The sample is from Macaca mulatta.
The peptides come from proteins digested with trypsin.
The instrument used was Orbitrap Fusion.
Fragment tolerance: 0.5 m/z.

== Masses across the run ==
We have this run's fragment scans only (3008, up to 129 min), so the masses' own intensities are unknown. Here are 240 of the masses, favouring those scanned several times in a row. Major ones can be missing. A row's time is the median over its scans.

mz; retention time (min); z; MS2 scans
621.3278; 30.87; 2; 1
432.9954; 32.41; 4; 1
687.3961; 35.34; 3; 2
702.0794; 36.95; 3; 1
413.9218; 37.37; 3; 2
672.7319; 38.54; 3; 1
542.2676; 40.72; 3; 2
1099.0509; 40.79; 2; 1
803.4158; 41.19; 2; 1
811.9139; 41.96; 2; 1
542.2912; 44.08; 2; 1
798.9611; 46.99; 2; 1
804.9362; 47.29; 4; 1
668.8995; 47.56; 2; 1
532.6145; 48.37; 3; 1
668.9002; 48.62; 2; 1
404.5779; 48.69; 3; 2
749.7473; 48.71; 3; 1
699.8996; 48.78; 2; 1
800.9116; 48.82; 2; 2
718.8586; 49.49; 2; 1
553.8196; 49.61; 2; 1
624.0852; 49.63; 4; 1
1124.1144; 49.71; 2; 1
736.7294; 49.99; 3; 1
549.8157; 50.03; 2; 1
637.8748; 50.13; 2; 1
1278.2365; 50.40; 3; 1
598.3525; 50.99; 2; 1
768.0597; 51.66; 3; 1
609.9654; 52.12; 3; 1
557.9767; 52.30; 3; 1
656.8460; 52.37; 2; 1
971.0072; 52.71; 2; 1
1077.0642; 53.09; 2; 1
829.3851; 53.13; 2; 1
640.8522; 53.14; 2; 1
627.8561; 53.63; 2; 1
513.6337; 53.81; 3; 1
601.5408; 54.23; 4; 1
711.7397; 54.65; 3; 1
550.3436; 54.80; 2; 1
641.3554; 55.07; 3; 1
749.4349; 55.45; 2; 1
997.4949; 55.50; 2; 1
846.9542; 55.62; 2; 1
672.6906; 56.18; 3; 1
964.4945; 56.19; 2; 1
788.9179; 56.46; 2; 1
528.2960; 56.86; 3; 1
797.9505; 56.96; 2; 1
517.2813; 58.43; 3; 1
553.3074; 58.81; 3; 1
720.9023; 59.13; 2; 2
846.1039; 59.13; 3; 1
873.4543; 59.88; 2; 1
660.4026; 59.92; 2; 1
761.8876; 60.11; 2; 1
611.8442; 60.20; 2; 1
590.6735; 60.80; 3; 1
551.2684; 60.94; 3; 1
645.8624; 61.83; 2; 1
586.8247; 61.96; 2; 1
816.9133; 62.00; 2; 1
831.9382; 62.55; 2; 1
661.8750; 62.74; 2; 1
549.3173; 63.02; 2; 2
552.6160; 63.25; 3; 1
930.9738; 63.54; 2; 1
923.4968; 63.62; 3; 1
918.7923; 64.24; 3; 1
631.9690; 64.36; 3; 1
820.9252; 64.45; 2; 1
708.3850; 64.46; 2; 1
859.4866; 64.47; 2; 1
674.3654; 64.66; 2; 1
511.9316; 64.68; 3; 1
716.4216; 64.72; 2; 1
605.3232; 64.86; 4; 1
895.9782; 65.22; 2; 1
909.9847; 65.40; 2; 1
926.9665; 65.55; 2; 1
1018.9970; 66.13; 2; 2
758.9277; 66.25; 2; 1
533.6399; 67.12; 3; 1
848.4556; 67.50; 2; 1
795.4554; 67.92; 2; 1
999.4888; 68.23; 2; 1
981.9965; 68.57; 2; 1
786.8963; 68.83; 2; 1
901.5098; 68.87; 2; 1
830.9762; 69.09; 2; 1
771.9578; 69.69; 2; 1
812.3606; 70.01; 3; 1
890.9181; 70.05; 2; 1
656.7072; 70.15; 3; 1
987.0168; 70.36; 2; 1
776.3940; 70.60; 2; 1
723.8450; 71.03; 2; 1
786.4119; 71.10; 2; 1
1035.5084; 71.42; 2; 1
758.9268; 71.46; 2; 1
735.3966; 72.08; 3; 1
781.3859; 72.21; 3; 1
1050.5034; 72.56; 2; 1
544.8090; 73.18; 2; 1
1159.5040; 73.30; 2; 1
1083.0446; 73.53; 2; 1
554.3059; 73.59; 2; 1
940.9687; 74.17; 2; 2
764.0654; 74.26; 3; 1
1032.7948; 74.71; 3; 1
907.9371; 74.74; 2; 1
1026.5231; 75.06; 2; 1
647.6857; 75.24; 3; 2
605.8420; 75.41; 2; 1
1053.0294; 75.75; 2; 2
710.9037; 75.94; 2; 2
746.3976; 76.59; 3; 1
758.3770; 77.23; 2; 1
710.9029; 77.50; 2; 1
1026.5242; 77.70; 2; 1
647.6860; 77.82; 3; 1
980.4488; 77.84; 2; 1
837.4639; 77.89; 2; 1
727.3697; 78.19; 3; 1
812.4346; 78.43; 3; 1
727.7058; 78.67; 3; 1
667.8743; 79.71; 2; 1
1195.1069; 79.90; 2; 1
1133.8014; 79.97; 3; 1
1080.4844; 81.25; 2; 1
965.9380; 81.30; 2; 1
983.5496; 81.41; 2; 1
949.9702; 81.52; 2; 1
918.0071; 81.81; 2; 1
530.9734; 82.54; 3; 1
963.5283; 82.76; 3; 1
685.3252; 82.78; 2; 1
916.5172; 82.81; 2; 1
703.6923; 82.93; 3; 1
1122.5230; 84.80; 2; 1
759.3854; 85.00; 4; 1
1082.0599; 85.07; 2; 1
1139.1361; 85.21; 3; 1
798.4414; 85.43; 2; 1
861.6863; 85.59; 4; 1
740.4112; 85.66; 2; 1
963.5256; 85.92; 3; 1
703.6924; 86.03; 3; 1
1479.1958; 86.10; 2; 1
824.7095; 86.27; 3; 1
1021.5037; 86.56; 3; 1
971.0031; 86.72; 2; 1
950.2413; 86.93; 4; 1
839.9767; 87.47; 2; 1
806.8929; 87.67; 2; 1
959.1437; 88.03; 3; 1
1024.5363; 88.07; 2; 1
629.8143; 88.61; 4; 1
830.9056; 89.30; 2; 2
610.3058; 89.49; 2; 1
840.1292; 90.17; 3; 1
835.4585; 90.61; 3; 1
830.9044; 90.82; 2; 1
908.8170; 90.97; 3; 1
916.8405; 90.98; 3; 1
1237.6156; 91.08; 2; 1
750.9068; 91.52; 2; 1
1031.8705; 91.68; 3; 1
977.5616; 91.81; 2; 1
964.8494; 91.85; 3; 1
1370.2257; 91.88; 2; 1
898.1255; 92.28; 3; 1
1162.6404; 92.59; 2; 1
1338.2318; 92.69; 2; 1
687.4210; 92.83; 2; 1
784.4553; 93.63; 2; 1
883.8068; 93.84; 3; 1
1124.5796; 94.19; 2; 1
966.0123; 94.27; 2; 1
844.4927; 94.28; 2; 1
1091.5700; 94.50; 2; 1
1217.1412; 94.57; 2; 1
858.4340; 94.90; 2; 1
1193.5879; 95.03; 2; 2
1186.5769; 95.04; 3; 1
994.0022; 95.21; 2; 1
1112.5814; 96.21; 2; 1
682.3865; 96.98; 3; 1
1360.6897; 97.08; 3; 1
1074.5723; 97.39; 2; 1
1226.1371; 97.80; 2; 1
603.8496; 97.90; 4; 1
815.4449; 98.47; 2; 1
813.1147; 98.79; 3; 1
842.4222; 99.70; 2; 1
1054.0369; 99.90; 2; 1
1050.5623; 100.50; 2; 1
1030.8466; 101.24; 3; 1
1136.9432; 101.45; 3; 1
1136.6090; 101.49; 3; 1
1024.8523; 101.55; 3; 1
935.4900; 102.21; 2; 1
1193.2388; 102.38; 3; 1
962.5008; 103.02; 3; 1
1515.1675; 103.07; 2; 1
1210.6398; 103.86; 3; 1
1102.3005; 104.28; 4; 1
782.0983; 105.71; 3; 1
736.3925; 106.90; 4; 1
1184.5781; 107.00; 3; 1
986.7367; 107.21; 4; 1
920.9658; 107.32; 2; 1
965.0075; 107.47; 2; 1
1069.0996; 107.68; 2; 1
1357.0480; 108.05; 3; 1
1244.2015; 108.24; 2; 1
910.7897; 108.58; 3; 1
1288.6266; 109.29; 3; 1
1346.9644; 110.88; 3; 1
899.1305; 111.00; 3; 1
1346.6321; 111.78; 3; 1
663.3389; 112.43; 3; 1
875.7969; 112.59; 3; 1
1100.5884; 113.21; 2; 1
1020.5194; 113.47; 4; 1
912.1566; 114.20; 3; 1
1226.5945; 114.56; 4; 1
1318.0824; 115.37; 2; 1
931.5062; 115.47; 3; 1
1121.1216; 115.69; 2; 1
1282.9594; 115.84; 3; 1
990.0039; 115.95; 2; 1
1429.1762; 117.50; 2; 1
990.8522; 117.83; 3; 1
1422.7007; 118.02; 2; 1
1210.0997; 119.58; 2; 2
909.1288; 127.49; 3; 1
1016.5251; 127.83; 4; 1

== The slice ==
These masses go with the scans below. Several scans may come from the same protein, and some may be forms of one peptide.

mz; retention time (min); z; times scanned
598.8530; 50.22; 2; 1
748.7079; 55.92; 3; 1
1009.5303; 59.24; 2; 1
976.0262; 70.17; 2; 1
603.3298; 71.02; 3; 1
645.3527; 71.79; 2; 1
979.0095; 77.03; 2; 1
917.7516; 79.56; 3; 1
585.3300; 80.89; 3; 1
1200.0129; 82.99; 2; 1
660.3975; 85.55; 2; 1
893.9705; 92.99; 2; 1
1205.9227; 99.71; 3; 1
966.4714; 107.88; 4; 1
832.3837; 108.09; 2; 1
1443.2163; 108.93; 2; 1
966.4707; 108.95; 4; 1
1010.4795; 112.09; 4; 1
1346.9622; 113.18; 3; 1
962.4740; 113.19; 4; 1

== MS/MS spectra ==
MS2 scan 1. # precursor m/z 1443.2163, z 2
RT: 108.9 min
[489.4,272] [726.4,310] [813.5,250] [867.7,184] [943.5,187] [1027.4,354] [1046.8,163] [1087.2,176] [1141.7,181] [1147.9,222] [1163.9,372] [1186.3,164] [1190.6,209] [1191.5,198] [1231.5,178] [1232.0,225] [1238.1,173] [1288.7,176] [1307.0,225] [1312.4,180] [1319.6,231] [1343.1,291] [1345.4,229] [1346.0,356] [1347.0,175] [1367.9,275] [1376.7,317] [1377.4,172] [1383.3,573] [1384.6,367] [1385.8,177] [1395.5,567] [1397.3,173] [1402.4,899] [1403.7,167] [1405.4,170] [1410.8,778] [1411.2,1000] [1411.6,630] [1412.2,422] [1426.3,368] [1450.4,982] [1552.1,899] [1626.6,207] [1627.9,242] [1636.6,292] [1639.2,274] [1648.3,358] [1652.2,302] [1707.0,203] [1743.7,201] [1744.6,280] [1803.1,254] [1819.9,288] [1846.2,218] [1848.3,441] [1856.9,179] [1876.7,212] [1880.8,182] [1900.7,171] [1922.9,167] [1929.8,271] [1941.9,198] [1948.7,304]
Interpretation: (+304.21)-ALVIGGEAC(+57.02)M(+15.99)WGEYVDNTNLVPR picked at isotope +1 0.70
From: Beta-hexosaminidase (HEXA, F7GQ07), if the peptide is right
Interpreted peaks: 489.4 b2, 813.5 y7, 1027.4 y9, 1190.6 y10, 1191.5 y10 iso1, 1319.6 y11, 1376.7 y12, 1922.9 y16-H2O

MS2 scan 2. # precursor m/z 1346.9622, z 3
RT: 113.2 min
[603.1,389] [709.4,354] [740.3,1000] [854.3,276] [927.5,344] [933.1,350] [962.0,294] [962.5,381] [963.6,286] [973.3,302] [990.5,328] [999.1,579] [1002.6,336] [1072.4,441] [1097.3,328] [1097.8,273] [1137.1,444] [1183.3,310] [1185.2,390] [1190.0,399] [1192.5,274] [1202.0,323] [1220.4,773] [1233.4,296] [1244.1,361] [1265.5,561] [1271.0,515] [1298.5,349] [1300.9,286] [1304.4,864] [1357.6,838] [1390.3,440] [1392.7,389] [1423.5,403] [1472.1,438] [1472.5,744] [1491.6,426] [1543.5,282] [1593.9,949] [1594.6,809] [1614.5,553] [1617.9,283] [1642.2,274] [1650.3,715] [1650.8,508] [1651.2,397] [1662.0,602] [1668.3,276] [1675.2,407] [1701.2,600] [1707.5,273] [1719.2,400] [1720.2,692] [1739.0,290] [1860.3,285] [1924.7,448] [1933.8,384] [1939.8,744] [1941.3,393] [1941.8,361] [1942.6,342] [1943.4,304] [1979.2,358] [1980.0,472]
Interpretation: (+304.21)-C(+57.02)C(+57.02)DLPFPEQAC(+57.02)C(+57.02)AEEEK(+304.21)LTFIN(+0.98)DLC(+57.02)GPR 0.40; or (+304.21)-C(+57.02)C(+57.02)DLPFPEQ(+0.98)AC(+57.02)C(+57.02)AEEEK(+304.21)LTFINDLC(+57.02)GPR 0.15
Positional isomers that this scan does not fully resolve.
From: Extracellular matrix protein 1 (ECM1, A0A5K1UPK1), if the peptide is right
Interpreted peaks for the leading candidate: 740.3 b3, 999.1 y14^2+, 1097.8 b6, 1192.5 y27^3+, 1423.5 y21^2+ or b18^2+, 1472.1 y22^2+, 1593.9 y24^2+, 1650.3 y25^2+, 1662.0 b22^2+, 1707.5 y26^2+, 1719.2 b23^2+, 1739.0 y12

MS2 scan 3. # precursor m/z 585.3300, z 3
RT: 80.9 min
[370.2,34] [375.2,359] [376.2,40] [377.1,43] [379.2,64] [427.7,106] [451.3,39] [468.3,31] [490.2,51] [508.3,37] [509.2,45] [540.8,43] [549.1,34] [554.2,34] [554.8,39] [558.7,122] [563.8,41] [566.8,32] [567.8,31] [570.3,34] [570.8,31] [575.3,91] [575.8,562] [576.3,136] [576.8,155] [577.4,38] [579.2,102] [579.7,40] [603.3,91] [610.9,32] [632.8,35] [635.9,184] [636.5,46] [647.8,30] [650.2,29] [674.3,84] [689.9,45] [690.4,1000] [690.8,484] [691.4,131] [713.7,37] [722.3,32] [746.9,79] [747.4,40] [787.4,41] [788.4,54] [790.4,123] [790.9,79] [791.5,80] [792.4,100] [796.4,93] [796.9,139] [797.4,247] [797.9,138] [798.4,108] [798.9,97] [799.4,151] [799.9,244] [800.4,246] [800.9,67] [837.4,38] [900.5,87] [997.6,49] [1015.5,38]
Interpretation: (+304.21)-YDRDILAIDISR 0.99
From: Extracellular matrix protein 1 (ECM1, A0A5K1UPK1)
Interpreted peaks: 375.2 y3, 376.2 y3 iso1, 427.7 b4^2+, 468.3 b1, 490.2 y4, 508.3 y9^2+, 540.8 b6^2+, 576.3 b7^2+, 603.3 y5, 674.3 y6, 690.4 b9^2+, 746.9 b10^2+, 787.4 y7, 790.4 b11^2+, 837.4 b4-NH3, 900.5 y8, 1015.5 y9

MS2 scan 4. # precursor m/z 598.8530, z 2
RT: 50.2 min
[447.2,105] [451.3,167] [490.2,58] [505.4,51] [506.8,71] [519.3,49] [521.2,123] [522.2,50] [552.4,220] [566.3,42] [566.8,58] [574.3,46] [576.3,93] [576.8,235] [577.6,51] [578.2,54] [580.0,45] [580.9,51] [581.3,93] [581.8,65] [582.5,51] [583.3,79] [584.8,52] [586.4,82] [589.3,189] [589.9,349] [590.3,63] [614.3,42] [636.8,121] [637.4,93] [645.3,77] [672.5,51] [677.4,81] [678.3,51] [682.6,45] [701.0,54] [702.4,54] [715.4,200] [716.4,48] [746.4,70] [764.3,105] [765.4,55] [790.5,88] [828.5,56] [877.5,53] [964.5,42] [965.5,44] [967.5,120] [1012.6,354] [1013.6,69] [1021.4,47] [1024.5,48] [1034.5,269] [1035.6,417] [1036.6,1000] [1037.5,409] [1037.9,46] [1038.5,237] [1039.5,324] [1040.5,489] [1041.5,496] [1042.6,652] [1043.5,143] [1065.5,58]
Interpretation: (+304.21)-TISASLGSR picked at isotope +1 0.75
From: Interleukin-1 receptor type 2 (EGK_05626, A0A8J8XTE9), if the peptide is right
Interpreted peaks: 589.3 p-H2O^2+, 677.4 y7 or b4, 746.4 b5-H2O, 764.3 b5, 765.4 b5 iso1, 790.5 y8, 877.5 b6, 1021.4 b8

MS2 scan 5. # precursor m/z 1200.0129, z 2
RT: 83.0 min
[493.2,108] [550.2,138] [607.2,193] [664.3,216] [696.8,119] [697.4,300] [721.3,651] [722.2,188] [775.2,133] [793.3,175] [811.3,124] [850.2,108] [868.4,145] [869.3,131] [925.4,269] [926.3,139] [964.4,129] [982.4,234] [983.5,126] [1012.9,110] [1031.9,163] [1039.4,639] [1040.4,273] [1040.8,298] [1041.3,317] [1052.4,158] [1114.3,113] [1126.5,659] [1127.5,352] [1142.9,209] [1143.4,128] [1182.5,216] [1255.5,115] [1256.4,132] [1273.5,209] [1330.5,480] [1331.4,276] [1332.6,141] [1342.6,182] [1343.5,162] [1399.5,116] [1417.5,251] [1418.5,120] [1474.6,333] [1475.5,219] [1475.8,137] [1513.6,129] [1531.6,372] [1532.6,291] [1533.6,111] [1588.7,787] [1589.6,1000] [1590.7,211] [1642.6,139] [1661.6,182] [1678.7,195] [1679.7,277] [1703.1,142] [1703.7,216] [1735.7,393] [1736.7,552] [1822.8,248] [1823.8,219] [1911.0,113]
Interpretation: no reliable match

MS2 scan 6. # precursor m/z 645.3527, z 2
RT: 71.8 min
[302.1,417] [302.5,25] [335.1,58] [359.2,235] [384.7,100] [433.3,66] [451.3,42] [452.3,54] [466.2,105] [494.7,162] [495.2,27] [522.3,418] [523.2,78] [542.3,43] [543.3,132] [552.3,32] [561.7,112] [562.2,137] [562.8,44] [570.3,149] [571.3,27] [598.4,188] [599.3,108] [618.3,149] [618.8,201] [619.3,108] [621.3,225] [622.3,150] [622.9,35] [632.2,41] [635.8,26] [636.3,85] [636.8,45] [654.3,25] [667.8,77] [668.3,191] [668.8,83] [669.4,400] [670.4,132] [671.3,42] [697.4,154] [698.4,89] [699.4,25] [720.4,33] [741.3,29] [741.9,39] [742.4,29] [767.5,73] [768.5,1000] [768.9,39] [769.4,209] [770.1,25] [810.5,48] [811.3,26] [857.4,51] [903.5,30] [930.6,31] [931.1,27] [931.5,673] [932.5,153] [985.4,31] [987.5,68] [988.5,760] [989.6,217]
Interpretation: (+304.21)-QHVVYGPW 0.99
From: Extracellular matrix protein 1 (ECM1, A0A5K1UPK1)
Interpreted peaks: 302.1 y2, 359.2 y3, 384.7 b4^2+, 433.3 b1, 466.2 b5^2+, 494.7 b6^2+, 522.3 y4, 523.2 y4 iso1, 542.3 a2, 543.3 b7^2+, 552.3 b2-H2O, 570.3 b2, 571.3 b2 iso1, 621.3 y5, 636.3 p-H2O^2+, 669.4 b3, 670.4 b3 iso1, 720.4 y6, 768.5 b4, 857.4 y7, 903.5 a5, 931.5 b5, 932.5 b5 iso1, 988.5 b6, 989.6 b6 iso1

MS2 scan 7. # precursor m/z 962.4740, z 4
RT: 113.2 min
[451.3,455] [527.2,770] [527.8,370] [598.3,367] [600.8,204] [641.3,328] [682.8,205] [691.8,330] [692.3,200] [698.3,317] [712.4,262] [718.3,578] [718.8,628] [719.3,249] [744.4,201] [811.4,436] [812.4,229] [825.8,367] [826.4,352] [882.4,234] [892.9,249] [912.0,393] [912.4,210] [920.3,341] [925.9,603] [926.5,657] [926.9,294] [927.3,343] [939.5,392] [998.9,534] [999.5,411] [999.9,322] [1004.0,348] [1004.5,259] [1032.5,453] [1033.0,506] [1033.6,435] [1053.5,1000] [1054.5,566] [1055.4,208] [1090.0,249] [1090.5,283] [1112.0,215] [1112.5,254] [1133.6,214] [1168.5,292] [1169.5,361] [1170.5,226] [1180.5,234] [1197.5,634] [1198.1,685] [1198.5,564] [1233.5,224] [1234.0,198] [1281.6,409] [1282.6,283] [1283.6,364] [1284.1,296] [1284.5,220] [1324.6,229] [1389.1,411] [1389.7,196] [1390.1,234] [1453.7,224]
Interpretation: (+304.21)-DFMIQGGDITAGDGTGGVSIYGETFPDENFK(+304.21) 0.99
From: Peptidyl-prolyl cis-trans isomerase (PPIC, F7BC33)
Interpreted peaks: 451.3 y1, 527.2 y6^2+ or b7^2+, 598.3 y2, 600.8 y7^2+, 698.3 b3, 712.4 y3, 744.4 y10^2+, 811.4 b4, 812.4 b4 iso1, 825.8 y11^2+, 882.4 y12^2+, 912.0 b16-H2O^2+, 925.9 y13^2+, 939.5 b5, 998.9 b18^2+, 1004.0 y15^2+, 1032.5 y16^2+, 1053.5 y6 or b7, 1090.0 b20-H2O^2+, 1112.0 y18^2+, 1168.5 b8, 1169.5 y19^2+, 1180.5 b21^2+, 1198.1 y20^2+, 1233.5 y21^2+, 1281.6 b9, 1282.6 b9 iso1, 1283.6 y22^2+, 1324.6 b24^2+, 1453.7 b11

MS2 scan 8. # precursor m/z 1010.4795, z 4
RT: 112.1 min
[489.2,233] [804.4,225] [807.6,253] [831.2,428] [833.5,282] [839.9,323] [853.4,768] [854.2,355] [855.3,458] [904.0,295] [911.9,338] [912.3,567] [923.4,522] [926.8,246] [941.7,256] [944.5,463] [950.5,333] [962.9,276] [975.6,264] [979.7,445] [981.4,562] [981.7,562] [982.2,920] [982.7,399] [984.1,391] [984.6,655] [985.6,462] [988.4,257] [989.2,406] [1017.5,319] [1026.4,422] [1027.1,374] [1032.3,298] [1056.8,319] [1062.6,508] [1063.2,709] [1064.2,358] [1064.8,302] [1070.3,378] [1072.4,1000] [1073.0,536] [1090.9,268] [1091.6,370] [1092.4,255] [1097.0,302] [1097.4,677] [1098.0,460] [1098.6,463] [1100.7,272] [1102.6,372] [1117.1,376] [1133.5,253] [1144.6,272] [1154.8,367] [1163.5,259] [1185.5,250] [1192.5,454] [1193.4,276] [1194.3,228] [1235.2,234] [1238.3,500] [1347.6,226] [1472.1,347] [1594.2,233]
Interpretation: (+304.21)-C(+57.02)C(+57.02)DLPFPEQAC(+57.02)C(+57.02)AEEEK(+304.21)LTFINDLC(+57.02)GPR picked at isotope +1 0.90
From: Extracellular matrix protein 1 (ECM1, A0A5K1UPK1)
Interpreted peaks: 489.2 y4, 831.2 y7, 853.4 b4, 854.2 b4 iso1, 944.5 y8, 950.5 b5, 981.4 y22^3+, 1063.2 y15^2+, 1091.6 y9, 1092.4 y9 iso1, 1097.4 b6, 1192.5 y10, 1193.4 y10 iso1

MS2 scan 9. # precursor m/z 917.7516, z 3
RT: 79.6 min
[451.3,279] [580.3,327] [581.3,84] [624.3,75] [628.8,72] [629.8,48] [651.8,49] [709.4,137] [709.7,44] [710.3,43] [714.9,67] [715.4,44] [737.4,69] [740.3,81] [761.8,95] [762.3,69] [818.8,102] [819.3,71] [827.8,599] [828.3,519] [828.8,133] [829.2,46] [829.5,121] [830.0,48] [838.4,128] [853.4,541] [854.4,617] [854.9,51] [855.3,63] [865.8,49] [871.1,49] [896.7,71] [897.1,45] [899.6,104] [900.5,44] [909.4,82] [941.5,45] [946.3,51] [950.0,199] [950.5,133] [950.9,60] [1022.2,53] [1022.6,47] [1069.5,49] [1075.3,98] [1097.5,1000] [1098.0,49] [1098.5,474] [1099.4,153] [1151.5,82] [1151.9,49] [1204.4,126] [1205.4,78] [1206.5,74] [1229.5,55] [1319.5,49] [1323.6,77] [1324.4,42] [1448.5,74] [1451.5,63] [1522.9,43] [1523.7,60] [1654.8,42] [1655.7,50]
Interpretation: (+304.21)-C(+57.02)C(+57.02)DLPFPEQAC(+57.02)C(+57.02)AEEEK(+304.21) 0.99
From: Extracellular matrix protein 1 (ECM1, A0A5K1UPK1)
Interpreted peaks: 451.3 y1, 580.3 y2, 581.3 y2 iso1, 709.4 y3, 714.9 y9^2+, 740.3 b3, 761.8 b10^2+, 818.8 y11-H2O^2+, 827.8 y11^2+, 838.4 y4, 853.4 b4, 909.4 y5, 950.0 y13^2+, 950.5 b5, 1022.2 b14^2+, 1069.5 y6, 1097.5 b6, 1151.5 b16^2+, 1229.5 y7, 1323.6 b8, 1324.4 b8 iso1, 1451.5 b9, 1522.9 b10, 1654.8 y11, 1655.7 y11 iso1

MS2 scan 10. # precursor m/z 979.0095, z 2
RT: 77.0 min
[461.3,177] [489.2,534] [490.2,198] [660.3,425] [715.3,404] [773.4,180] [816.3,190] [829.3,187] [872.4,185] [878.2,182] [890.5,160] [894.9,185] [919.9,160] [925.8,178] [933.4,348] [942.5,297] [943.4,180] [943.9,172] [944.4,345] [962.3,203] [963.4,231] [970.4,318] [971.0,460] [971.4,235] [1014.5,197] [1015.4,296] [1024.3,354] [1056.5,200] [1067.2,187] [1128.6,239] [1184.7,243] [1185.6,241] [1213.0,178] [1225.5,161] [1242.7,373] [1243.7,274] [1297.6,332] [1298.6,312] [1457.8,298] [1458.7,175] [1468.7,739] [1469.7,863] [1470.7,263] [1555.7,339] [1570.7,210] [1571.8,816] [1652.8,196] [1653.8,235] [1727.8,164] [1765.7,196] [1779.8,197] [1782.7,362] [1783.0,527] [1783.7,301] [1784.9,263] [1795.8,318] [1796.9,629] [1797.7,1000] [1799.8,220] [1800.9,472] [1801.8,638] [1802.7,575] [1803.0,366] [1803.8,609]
Interpretation: (+304.21)-PSPENLNQIC(+57.02)LPDR 0.99
From: Extracellular matrix protein 1 (ECM1, A0A5K1UPK1)
Interpreted peaks: 461.3 a2, 489.2 b2, 490.2 b2 iso1, 660.3 y5, 715.3 b4, 773.4 y6, 829.3 b5, 942.5 b6, 943.4 b6 iso1, 970.4 p-H2O^2+, 1015.4 y8, 1056.5 b7, 1128.6 y9, 1184.7 b8, 1225.5 y10-NH3, 1242.7 y10, 1243.7 y10 iso1, 1297.6 b9, 1298.6 b9 iso1, 1457.8 b10, 1458.7 b10 iso1, 1468.7 y12, 1555.7 y13, 1570.7 b11, 1783.0 b13

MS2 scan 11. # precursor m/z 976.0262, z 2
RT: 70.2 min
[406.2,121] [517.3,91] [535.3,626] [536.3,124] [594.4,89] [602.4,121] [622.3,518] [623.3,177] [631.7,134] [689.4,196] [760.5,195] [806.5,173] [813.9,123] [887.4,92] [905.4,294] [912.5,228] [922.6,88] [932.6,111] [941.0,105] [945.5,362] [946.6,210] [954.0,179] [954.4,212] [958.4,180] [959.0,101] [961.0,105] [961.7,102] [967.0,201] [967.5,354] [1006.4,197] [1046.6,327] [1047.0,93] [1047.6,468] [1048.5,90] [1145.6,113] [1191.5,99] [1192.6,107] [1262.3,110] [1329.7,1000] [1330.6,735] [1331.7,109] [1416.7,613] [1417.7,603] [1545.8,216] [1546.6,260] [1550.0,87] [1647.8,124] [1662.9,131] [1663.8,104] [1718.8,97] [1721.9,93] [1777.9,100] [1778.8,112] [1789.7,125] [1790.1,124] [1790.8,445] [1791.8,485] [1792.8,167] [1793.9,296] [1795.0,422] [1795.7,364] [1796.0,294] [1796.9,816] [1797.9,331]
Interpretation: (+304.21)-TESPSVTGQASSLLGGR 0.99
From: Collagen type XVIII alpha 1 chain (COL18A1, F7GIS1)
Interpreted peaks: 406.2 b1, 517.3 b2-H2O, 535.3 b2, 536.3 b2 iso1, 594.4 a3, 602.4 y6, 622.3 b3, 623.3 b3 iso1, 689.4 y7, 760.5 y8, 806.5 b5, 887.4 b6-H2O, 905.4 b6, 945.5 y10, 946.6 y10 iso1, 967.0 p-H2O^2+, 1006.4 b7, 1046.6 y11, 1145.6 y12, 1191.5 b9, 1329.7 y14, 1330.6 y14 iso1, 1416.7 y15, 1417.7 y15 iso1, 1545.8 y16, 1546.6 y16 iso1, 1662.9 b14, 1663.8 b14 iso1

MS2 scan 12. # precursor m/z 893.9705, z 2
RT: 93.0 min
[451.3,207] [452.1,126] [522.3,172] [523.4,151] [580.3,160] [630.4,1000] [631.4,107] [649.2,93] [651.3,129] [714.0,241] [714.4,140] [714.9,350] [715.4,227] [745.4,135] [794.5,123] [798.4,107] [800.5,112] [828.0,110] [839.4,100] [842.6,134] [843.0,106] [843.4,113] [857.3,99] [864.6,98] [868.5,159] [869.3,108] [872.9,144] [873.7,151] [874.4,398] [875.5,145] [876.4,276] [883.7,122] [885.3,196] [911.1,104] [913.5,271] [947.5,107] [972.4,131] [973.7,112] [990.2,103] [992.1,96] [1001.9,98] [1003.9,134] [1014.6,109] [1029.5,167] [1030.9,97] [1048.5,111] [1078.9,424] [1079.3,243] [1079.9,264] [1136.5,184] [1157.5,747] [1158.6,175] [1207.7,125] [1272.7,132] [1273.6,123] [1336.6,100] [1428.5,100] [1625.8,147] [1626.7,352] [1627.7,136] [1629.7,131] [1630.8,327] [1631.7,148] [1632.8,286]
Interpretation: (+304.21)-FQAFDEDTGLLAR 0.99
From: HDGC (EGK_09612, G7NKJ7)
Interpreted peaks: 580.3 b2, 630.4 y6, 631.4 y6 iso1, 651.3 b3, 745.4 y7, 798.4 b4, 874.4 y8, 875.5 y8 iso1, 913.5 b5, 1136.5 y10, 1157.5 b7, 1158.6 b7 iso1, 1207.7 y11

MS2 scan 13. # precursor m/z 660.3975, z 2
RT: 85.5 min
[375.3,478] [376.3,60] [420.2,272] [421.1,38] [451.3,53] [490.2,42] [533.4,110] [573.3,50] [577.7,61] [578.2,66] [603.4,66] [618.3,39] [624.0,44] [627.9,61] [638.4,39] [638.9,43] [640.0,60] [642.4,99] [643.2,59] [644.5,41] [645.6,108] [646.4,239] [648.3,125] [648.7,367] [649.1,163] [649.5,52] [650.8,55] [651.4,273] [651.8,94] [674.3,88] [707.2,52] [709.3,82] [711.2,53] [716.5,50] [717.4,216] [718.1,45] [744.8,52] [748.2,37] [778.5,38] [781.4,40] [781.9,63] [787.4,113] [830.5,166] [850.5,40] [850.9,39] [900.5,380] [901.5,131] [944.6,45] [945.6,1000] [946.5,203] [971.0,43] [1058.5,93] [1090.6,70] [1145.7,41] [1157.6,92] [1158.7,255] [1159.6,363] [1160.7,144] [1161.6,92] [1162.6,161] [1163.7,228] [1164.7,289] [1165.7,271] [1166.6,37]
Against scan 3, the neutral mass is about 434.19 Da lighter. The peaks in common include that scan's y3, y4, y5, y6, y7 and y8.
Interpretation: (+304.21)-DILAIDISR 0.99
From: Extracellular matrix protein 1 (ECM1, A0A5K1UPK1)
Interpreted peaks: 375.3 y3, 376.3 y3 iso1, 420.2 b1, 421.1 b1 iso1, 490.2 y4, 533.4 b2, 603.4 y5, 646.4 b3, 651.4 p-H2O^2+, 674.3 y6, 717.4 b4, 787.4 y7, 830.5 b5, 900.5 y8, 901.5 y8 iso1, 945.6 b6, 946.5 b6 iso1, 1058.5 b7, 1145.7 b8

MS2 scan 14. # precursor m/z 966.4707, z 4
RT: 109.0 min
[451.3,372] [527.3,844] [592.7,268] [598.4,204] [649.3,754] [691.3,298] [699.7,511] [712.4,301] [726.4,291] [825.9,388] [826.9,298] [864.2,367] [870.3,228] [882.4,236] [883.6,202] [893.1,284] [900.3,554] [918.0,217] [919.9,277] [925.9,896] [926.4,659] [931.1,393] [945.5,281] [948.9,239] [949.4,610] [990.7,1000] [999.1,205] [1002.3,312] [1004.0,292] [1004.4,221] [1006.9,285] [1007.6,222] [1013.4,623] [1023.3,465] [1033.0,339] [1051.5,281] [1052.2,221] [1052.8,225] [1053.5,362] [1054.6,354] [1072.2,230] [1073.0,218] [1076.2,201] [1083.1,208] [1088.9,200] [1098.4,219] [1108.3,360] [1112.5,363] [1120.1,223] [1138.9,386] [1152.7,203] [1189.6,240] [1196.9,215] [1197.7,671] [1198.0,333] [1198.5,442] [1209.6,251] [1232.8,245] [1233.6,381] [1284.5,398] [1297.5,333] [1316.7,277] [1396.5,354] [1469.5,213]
Compared with scan 7, this peptide measures about 15.99 Da heavier. Shared peaks include that scan's y2, y3, y11^2+, y12^2+, y13^2+, y15^2+, y20^2+ and y21^2+. Shifted by that mass, divided by the ion's charge: scan 7's b9 to 1297.5, b18^2+ to 1006.9.
Interpretation: (+304.21)-DFM(+15.99)IQGGDITAGDGTGGVSIYGETFPDENFK(+304.21) 0.90
From: Peptidyl-prolyl cis-trans isomerase (PPIC, F7BC33)
Interpreted peaks: 451.3 y1, 527.3 y6^2+, 598.4 y2, 712.4 y3, 825.9 y11^2+, 882.4 y12^2+, 900.3 b15^2+, 919.9 b16-H2O^2+, 925.9 y13^2+, 1004.0 y15^2+, 1006.9 b18^2+, 1033.0 y16^2+, 1051.5 b7-H2O, 1053.5 y6, 1083.1 y17^2+, 1197.7 y20^2+, 1233.6 y21^2+, 1297.5 b9

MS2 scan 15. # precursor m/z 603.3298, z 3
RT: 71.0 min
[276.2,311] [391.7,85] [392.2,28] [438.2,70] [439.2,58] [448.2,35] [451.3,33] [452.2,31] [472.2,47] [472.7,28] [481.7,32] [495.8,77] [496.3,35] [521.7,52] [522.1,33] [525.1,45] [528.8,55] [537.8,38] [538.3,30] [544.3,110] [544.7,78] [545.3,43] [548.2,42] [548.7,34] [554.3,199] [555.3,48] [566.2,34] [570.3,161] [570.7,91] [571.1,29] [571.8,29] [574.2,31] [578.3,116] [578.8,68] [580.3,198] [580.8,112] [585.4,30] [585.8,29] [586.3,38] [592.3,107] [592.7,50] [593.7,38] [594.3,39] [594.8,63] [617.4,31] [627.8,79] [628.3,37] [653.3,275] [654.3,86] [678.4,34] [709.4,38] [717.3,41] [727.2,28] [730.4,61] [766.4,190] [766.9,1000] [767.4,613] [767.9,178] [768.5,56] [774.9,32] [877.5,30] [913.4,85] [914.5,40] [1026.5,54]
Interpretation: (+304.21)-ATSSLMM(+15.99)LDSK(+304.21) 0.75; or (+304.21)-DIPWPEGEEK(+304.21) 0.10
The evidence is split between these peptides.
From: Homeobox domain-containing protein (EGK_18252, G7MY80), if the peptide is right
Interpreted peaks for the leading candidate: 451.3 y1, 538.3 y2, 570.3 y7-H2O^2+, 578.3 b8^2+, 653.3 y3, 654.3 y3 iso1, 766.4 y4, 913.4 y5, 914.5 y5 iso1

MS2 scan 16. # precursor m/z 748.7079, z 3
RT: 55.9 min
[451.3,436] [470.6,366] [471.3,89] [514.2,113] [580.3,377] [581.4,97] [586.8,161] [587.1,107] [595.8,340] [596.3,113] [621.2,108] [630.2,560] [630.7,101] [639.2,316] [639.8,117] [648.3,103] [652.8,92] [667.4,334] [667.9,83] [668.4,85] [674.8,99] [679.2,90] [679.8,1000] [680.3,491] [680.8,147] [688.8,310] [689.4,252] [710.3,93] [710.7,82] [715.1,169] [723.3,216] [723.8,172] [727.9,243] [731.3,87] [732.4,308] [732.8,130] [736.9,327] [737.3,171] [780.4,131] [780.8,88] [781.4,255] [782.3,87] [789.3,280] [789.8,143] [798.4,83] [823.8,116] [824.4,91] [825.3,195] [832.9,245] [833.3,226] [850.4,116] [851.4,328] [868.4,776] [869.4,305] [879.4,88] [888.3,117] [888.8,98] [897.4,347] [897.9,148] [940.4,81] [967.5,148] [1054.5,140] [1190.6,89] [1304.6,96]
Interpretation: (+304.21)-IYDPGGSVPSGEASTAFER 0.90; or (+304.21)-HYGYNSYSVSNSEK(+304.21) picked at isotope +1 0.05
The evidence is split between these peptides.
From: TNFAIP3-interacting protein 1 (TNIP1, A0A1D5Q572)
Interpreted peaks for the leading candidate: 451.3 y3, 595.8 b9^2+, 630.2 b10-H2O^2+, 639.2 b10^2+, 667.9 b11^2+, 710.3 y6, 732.4 b12^2+, 781.4 y7, 782.3 y7 iso1, 832.9 y17^2+, 850.4 b5, 897.4 b16^2+, 967.5 y9, 1054.5 y10, 1190.6 b9

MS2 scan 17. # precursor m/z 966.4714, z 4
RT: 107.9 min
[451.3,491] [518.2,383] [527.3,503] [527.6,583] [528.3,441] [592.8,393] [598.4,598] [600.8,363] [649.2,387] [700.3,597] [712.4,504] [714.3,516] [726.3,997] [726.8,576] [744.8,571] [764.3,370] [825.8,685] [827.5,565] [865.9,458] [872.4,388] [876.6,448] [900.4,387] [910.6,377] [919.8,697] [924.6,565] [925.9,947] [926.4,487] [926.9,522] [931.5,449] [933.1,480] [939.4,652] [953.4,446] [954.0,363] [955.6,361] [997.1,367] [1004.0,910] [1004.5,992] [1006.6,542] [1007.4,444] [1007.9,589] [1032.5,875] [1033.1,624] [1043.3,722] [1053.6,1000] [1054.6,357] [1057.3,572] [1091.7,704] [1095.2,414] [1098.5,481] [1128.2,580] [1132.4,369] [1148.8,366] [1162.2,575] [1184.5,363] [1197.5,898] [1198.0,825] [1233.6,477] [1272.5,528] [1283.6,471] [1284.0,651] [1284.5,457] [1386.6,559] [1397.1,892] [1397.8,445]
The same precursor as scan 14. Recurring here: that scan's b15^2+, y1, y2, y3, y6, y15^2+, y20^2+ and y21^2+.
Interpretation: (+304.21)-DFM(+15.99)IQGGDITAGDGTGGVSIYGETFPDENFK(+304.21) 0.99
From: Peptidyl-prolyl cis-trans isomerase (PPIC, F7BC33)
Interpreted peaks: 451.3 y1, 598.4 y2, 712.4 y3, 714.3 b3, 827.5 b4, 900.4 b15^2+, 955.6 b5, 1004.0 y15^2+, 1032.5 y16^2+, 1053.6 y6, 1054.6 y6 iso1, 1184.5 b8, 1197.5 y20^2+, 1233.6 y21^2+, 1284.0 y22^2+, 1397.8 y24^2+

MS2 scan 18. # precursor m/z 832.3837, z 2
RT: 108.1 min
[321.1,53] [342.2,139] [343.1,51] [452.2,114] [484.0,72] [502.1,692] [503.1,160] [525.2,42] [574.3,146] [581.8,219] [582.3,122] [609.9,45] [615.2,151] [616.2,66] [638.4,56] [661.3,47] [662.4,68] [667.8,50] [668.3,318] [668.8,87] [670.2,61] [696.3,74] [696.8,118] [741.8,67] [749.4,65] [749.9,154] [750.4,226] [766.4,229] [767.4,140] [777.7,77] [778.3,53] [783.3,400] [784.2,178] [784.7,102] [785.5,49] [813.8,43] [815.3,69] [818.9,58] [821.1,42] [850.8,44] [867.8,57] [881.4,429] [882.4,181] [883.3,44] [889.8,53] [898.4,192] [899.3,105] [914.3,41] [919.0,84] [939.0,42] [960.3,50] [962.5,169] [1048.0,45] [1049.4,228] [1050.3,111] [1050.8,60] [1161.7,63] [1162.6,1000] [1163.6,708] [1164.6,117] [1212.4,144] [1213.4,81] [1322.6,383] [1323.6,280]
Interpretation: (+304.21)-FWQDPALC(+57.02)C(+57.02)Y 0.99
From: Extracellular matrix protein 1 (ECM1, A0A5K1UPK1)
Interpreted peaks: 342.2 y2, 452.2 b1, 484.0 y3-H2O, 502.1 y3, 503.1 y3 iso1, 615.2 y4, 616.2 y4 iso1, 638.4 b2, 749.4 b3-NH3, 766.4 b3, 767.4 b3 iso1, 783.3 y6, 784.2 y6 iso1, 881.4 b4, 882.4 b4 iso1, 898.4 y7, 899.3 y7 iso1, 1049.4 b6, 1050.3 b6 iso1, 1162.6 b7, 1163.6 b7 iso1, 1212.4 y9, 1213.4 y9 iso1, 1322.6 b8, 1323.6 b8 iso1

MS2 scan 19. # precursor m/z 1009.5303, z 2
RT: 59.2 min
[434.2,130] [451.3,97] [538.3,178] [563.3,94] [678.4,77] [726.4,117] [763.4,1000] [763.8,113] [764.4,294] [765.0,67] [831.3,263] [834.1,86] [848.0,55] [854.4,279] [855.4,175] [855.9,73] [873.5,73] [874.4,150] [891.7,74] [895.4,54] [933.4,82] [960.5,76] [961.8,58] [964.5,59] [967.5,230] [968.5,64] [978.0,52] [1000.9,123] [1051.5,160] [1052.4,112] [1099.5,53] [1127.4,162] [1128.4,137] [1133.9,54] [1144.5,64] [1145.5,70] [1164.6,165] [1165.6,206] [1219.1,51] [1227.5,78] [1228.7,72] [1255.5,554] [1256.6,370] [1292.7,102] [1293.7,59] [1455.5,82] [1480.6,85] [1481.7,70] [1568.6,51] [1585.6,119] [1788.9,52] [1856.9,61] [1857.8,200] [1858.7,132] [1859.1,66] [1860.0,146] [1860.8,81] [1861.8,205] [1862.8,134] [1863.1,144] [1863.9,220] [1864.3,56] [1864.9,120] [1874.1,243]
Interpretation: (+304.21)-EEYQLC(+57.02)QPQSK(+304.21) 0.99
From: Ephrin-A1 (EFNA1, A0A5F8AJF3)
Interpreted peaks: 434.2 b1, 451.3 y1, 538.3 y2, 563.3 b2, 726.4 b3, 763.4 y4, 854.4 b4, 855.4 b4 iso1, 873.5 y5-H2O, 891.7 y5, 967.5 b5, 968.5 b5 iso1, 1051.5 y6, 1052.4 y6 iso1, 1099.5 a6, 1127.4 b6, 1128.4 b6 iso1, 1164.6 y7, 1227.5 a7, 1255.5 b7, 1256.6 b7 iso1, 1292.7 y8, 1293.7 y8 iso1, 1480.6 b9, 1481.7 b9 iso1

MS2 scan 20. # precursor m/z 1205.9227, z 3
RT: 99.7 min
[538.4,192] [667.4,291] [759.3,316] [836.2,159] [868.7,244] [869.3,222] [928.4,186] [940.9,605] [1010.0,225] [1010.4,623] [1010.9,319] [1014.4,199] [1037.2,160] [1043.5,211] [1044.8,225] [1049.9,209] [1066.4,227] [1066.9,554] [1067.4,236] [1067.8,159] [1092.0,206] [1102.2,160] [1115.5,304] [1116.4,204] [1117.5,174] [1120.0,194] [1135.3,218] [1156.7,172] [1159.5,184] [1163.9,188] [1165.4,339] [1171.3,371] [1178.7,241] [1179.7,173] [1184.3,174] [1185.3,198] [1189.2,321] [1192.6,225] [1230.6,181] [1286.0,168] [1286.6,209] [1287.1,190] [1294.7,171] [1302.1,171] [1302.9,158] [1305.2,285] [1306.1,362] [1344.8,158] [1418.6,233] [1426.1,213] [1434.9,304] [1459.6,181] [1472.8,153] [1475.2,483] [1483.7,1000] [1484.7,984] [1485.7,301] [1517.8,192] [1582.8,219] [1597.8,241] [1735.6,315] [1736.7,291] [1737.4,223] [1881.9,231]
Interpretation: unassigned

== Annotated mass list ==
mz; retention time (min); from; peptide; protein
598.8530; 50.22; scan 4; (+304.21)-TISASLGSR picked at isotope +1 (uncertain); Interleukin-1 receptor type 2 (A0A8J8XTE9), if the peptide is right
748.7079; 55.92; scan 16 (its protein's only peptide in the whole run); (+304.21)-IYDPGGSVPSGEASTAFER; TNIP1 (rests on one peptide)
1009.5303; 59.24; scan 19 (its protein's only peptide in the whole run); (+304.21)-EEYQLC(+57.02)QPQSK(+304.21); EFNA1 (rests on one peptide)
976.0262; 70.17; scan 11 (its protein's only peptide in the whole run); (+304.21)-TESPSVTGQASSLLGGR; COL18A1 (rests on one peptide)
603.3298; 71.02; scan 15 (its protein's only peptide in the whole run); (+304.21)-ATSSLMM(+15.99)LDSK(+304.21) (uncertain); Homeobox domain-containing protein (G7MY80), if the peptide is right (rests on one peptide)
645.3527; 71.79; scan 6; (+304.21)-QHVVYGPW; ECM1
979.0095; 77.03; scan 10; (+304.21)-PSPENLNQIC(+57.02)LPDR; ECM1
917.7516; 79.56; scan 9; (+304.21)-C(+57.02)C(+57.02)DLPFPEQAC(+57.02)C(+57.02)AEEEK(+304.21); ECM1
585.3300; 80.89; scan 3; (+304.21)-YDRDILAIDISR; ECM1
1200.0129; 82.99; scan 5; no label; -
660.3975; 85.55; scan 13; (+304.21)-DILAIDISR; ECM1
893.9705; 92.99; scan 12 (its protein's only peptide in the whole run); (+304.21)-FQAFDEDTGLLAR; HDGC (G7NKJ7) (rests on one peptide)
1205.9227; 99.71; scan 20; no label; -
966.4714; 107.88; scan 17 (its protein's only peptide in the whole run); (+304.21)-DFM(+15.99)IQGGDITAGDGTGGVSIYGETFPDENFK(+304.21); PPIC (rests on one peptide)
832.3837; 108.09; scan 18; (+304.21)-FWQDPALC(+57.02)C(+57.02)Y; ECM1
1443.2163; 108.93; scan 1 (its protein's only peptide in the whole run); (+304.21)-ALVIGGEAC(+57.02)M(+15.99)WGEYVDNTNLVPR picked at isotope +1 (uncertain); HEXA, if the peptide is right (rests on one peptide)
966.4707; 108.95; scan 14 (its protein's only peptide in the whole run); (+304.21)-DFM(+15.99)IQGGDITAGDGTGGVSIYGETFPDENFK(+304.21); PPIC (rests on one peptide)
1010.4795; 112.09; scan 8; (+304.21)-C(+57.02)C(+57.02)DLPFPEQAC(+57.02)C(+57.02)AEEEK(+304.21)LTFINDLC(+57.02)GPR picked at isotope +1; ECM1
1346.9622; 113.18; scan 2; (+304.21)-C(+57.02)C(+57.02)DLPFPEQAC(+57.02)C(+57.02)AEEEK(+304.21)LTFIN(+0.98)DLC(+57.02)GPR (only a guess); ECM1, if the peptide is right
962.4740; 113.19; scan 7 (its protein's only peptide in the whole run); (+304.21)-DFMIQGGDITAGDGTGGVSIYGETFPDENFK(+304.21); PPIC (rests on one peptide)

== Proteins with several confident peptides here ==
- Scans 3, 6, 8, 9, 10, 13 and 18: 7 peptides of Extracellular matrix protein 1 (ECM1, A0A5K1UPK1). These scans cover residues 199-220, 432-443, 476-503 and 506-515 of its 567 residues. Scan 2 may belong here too.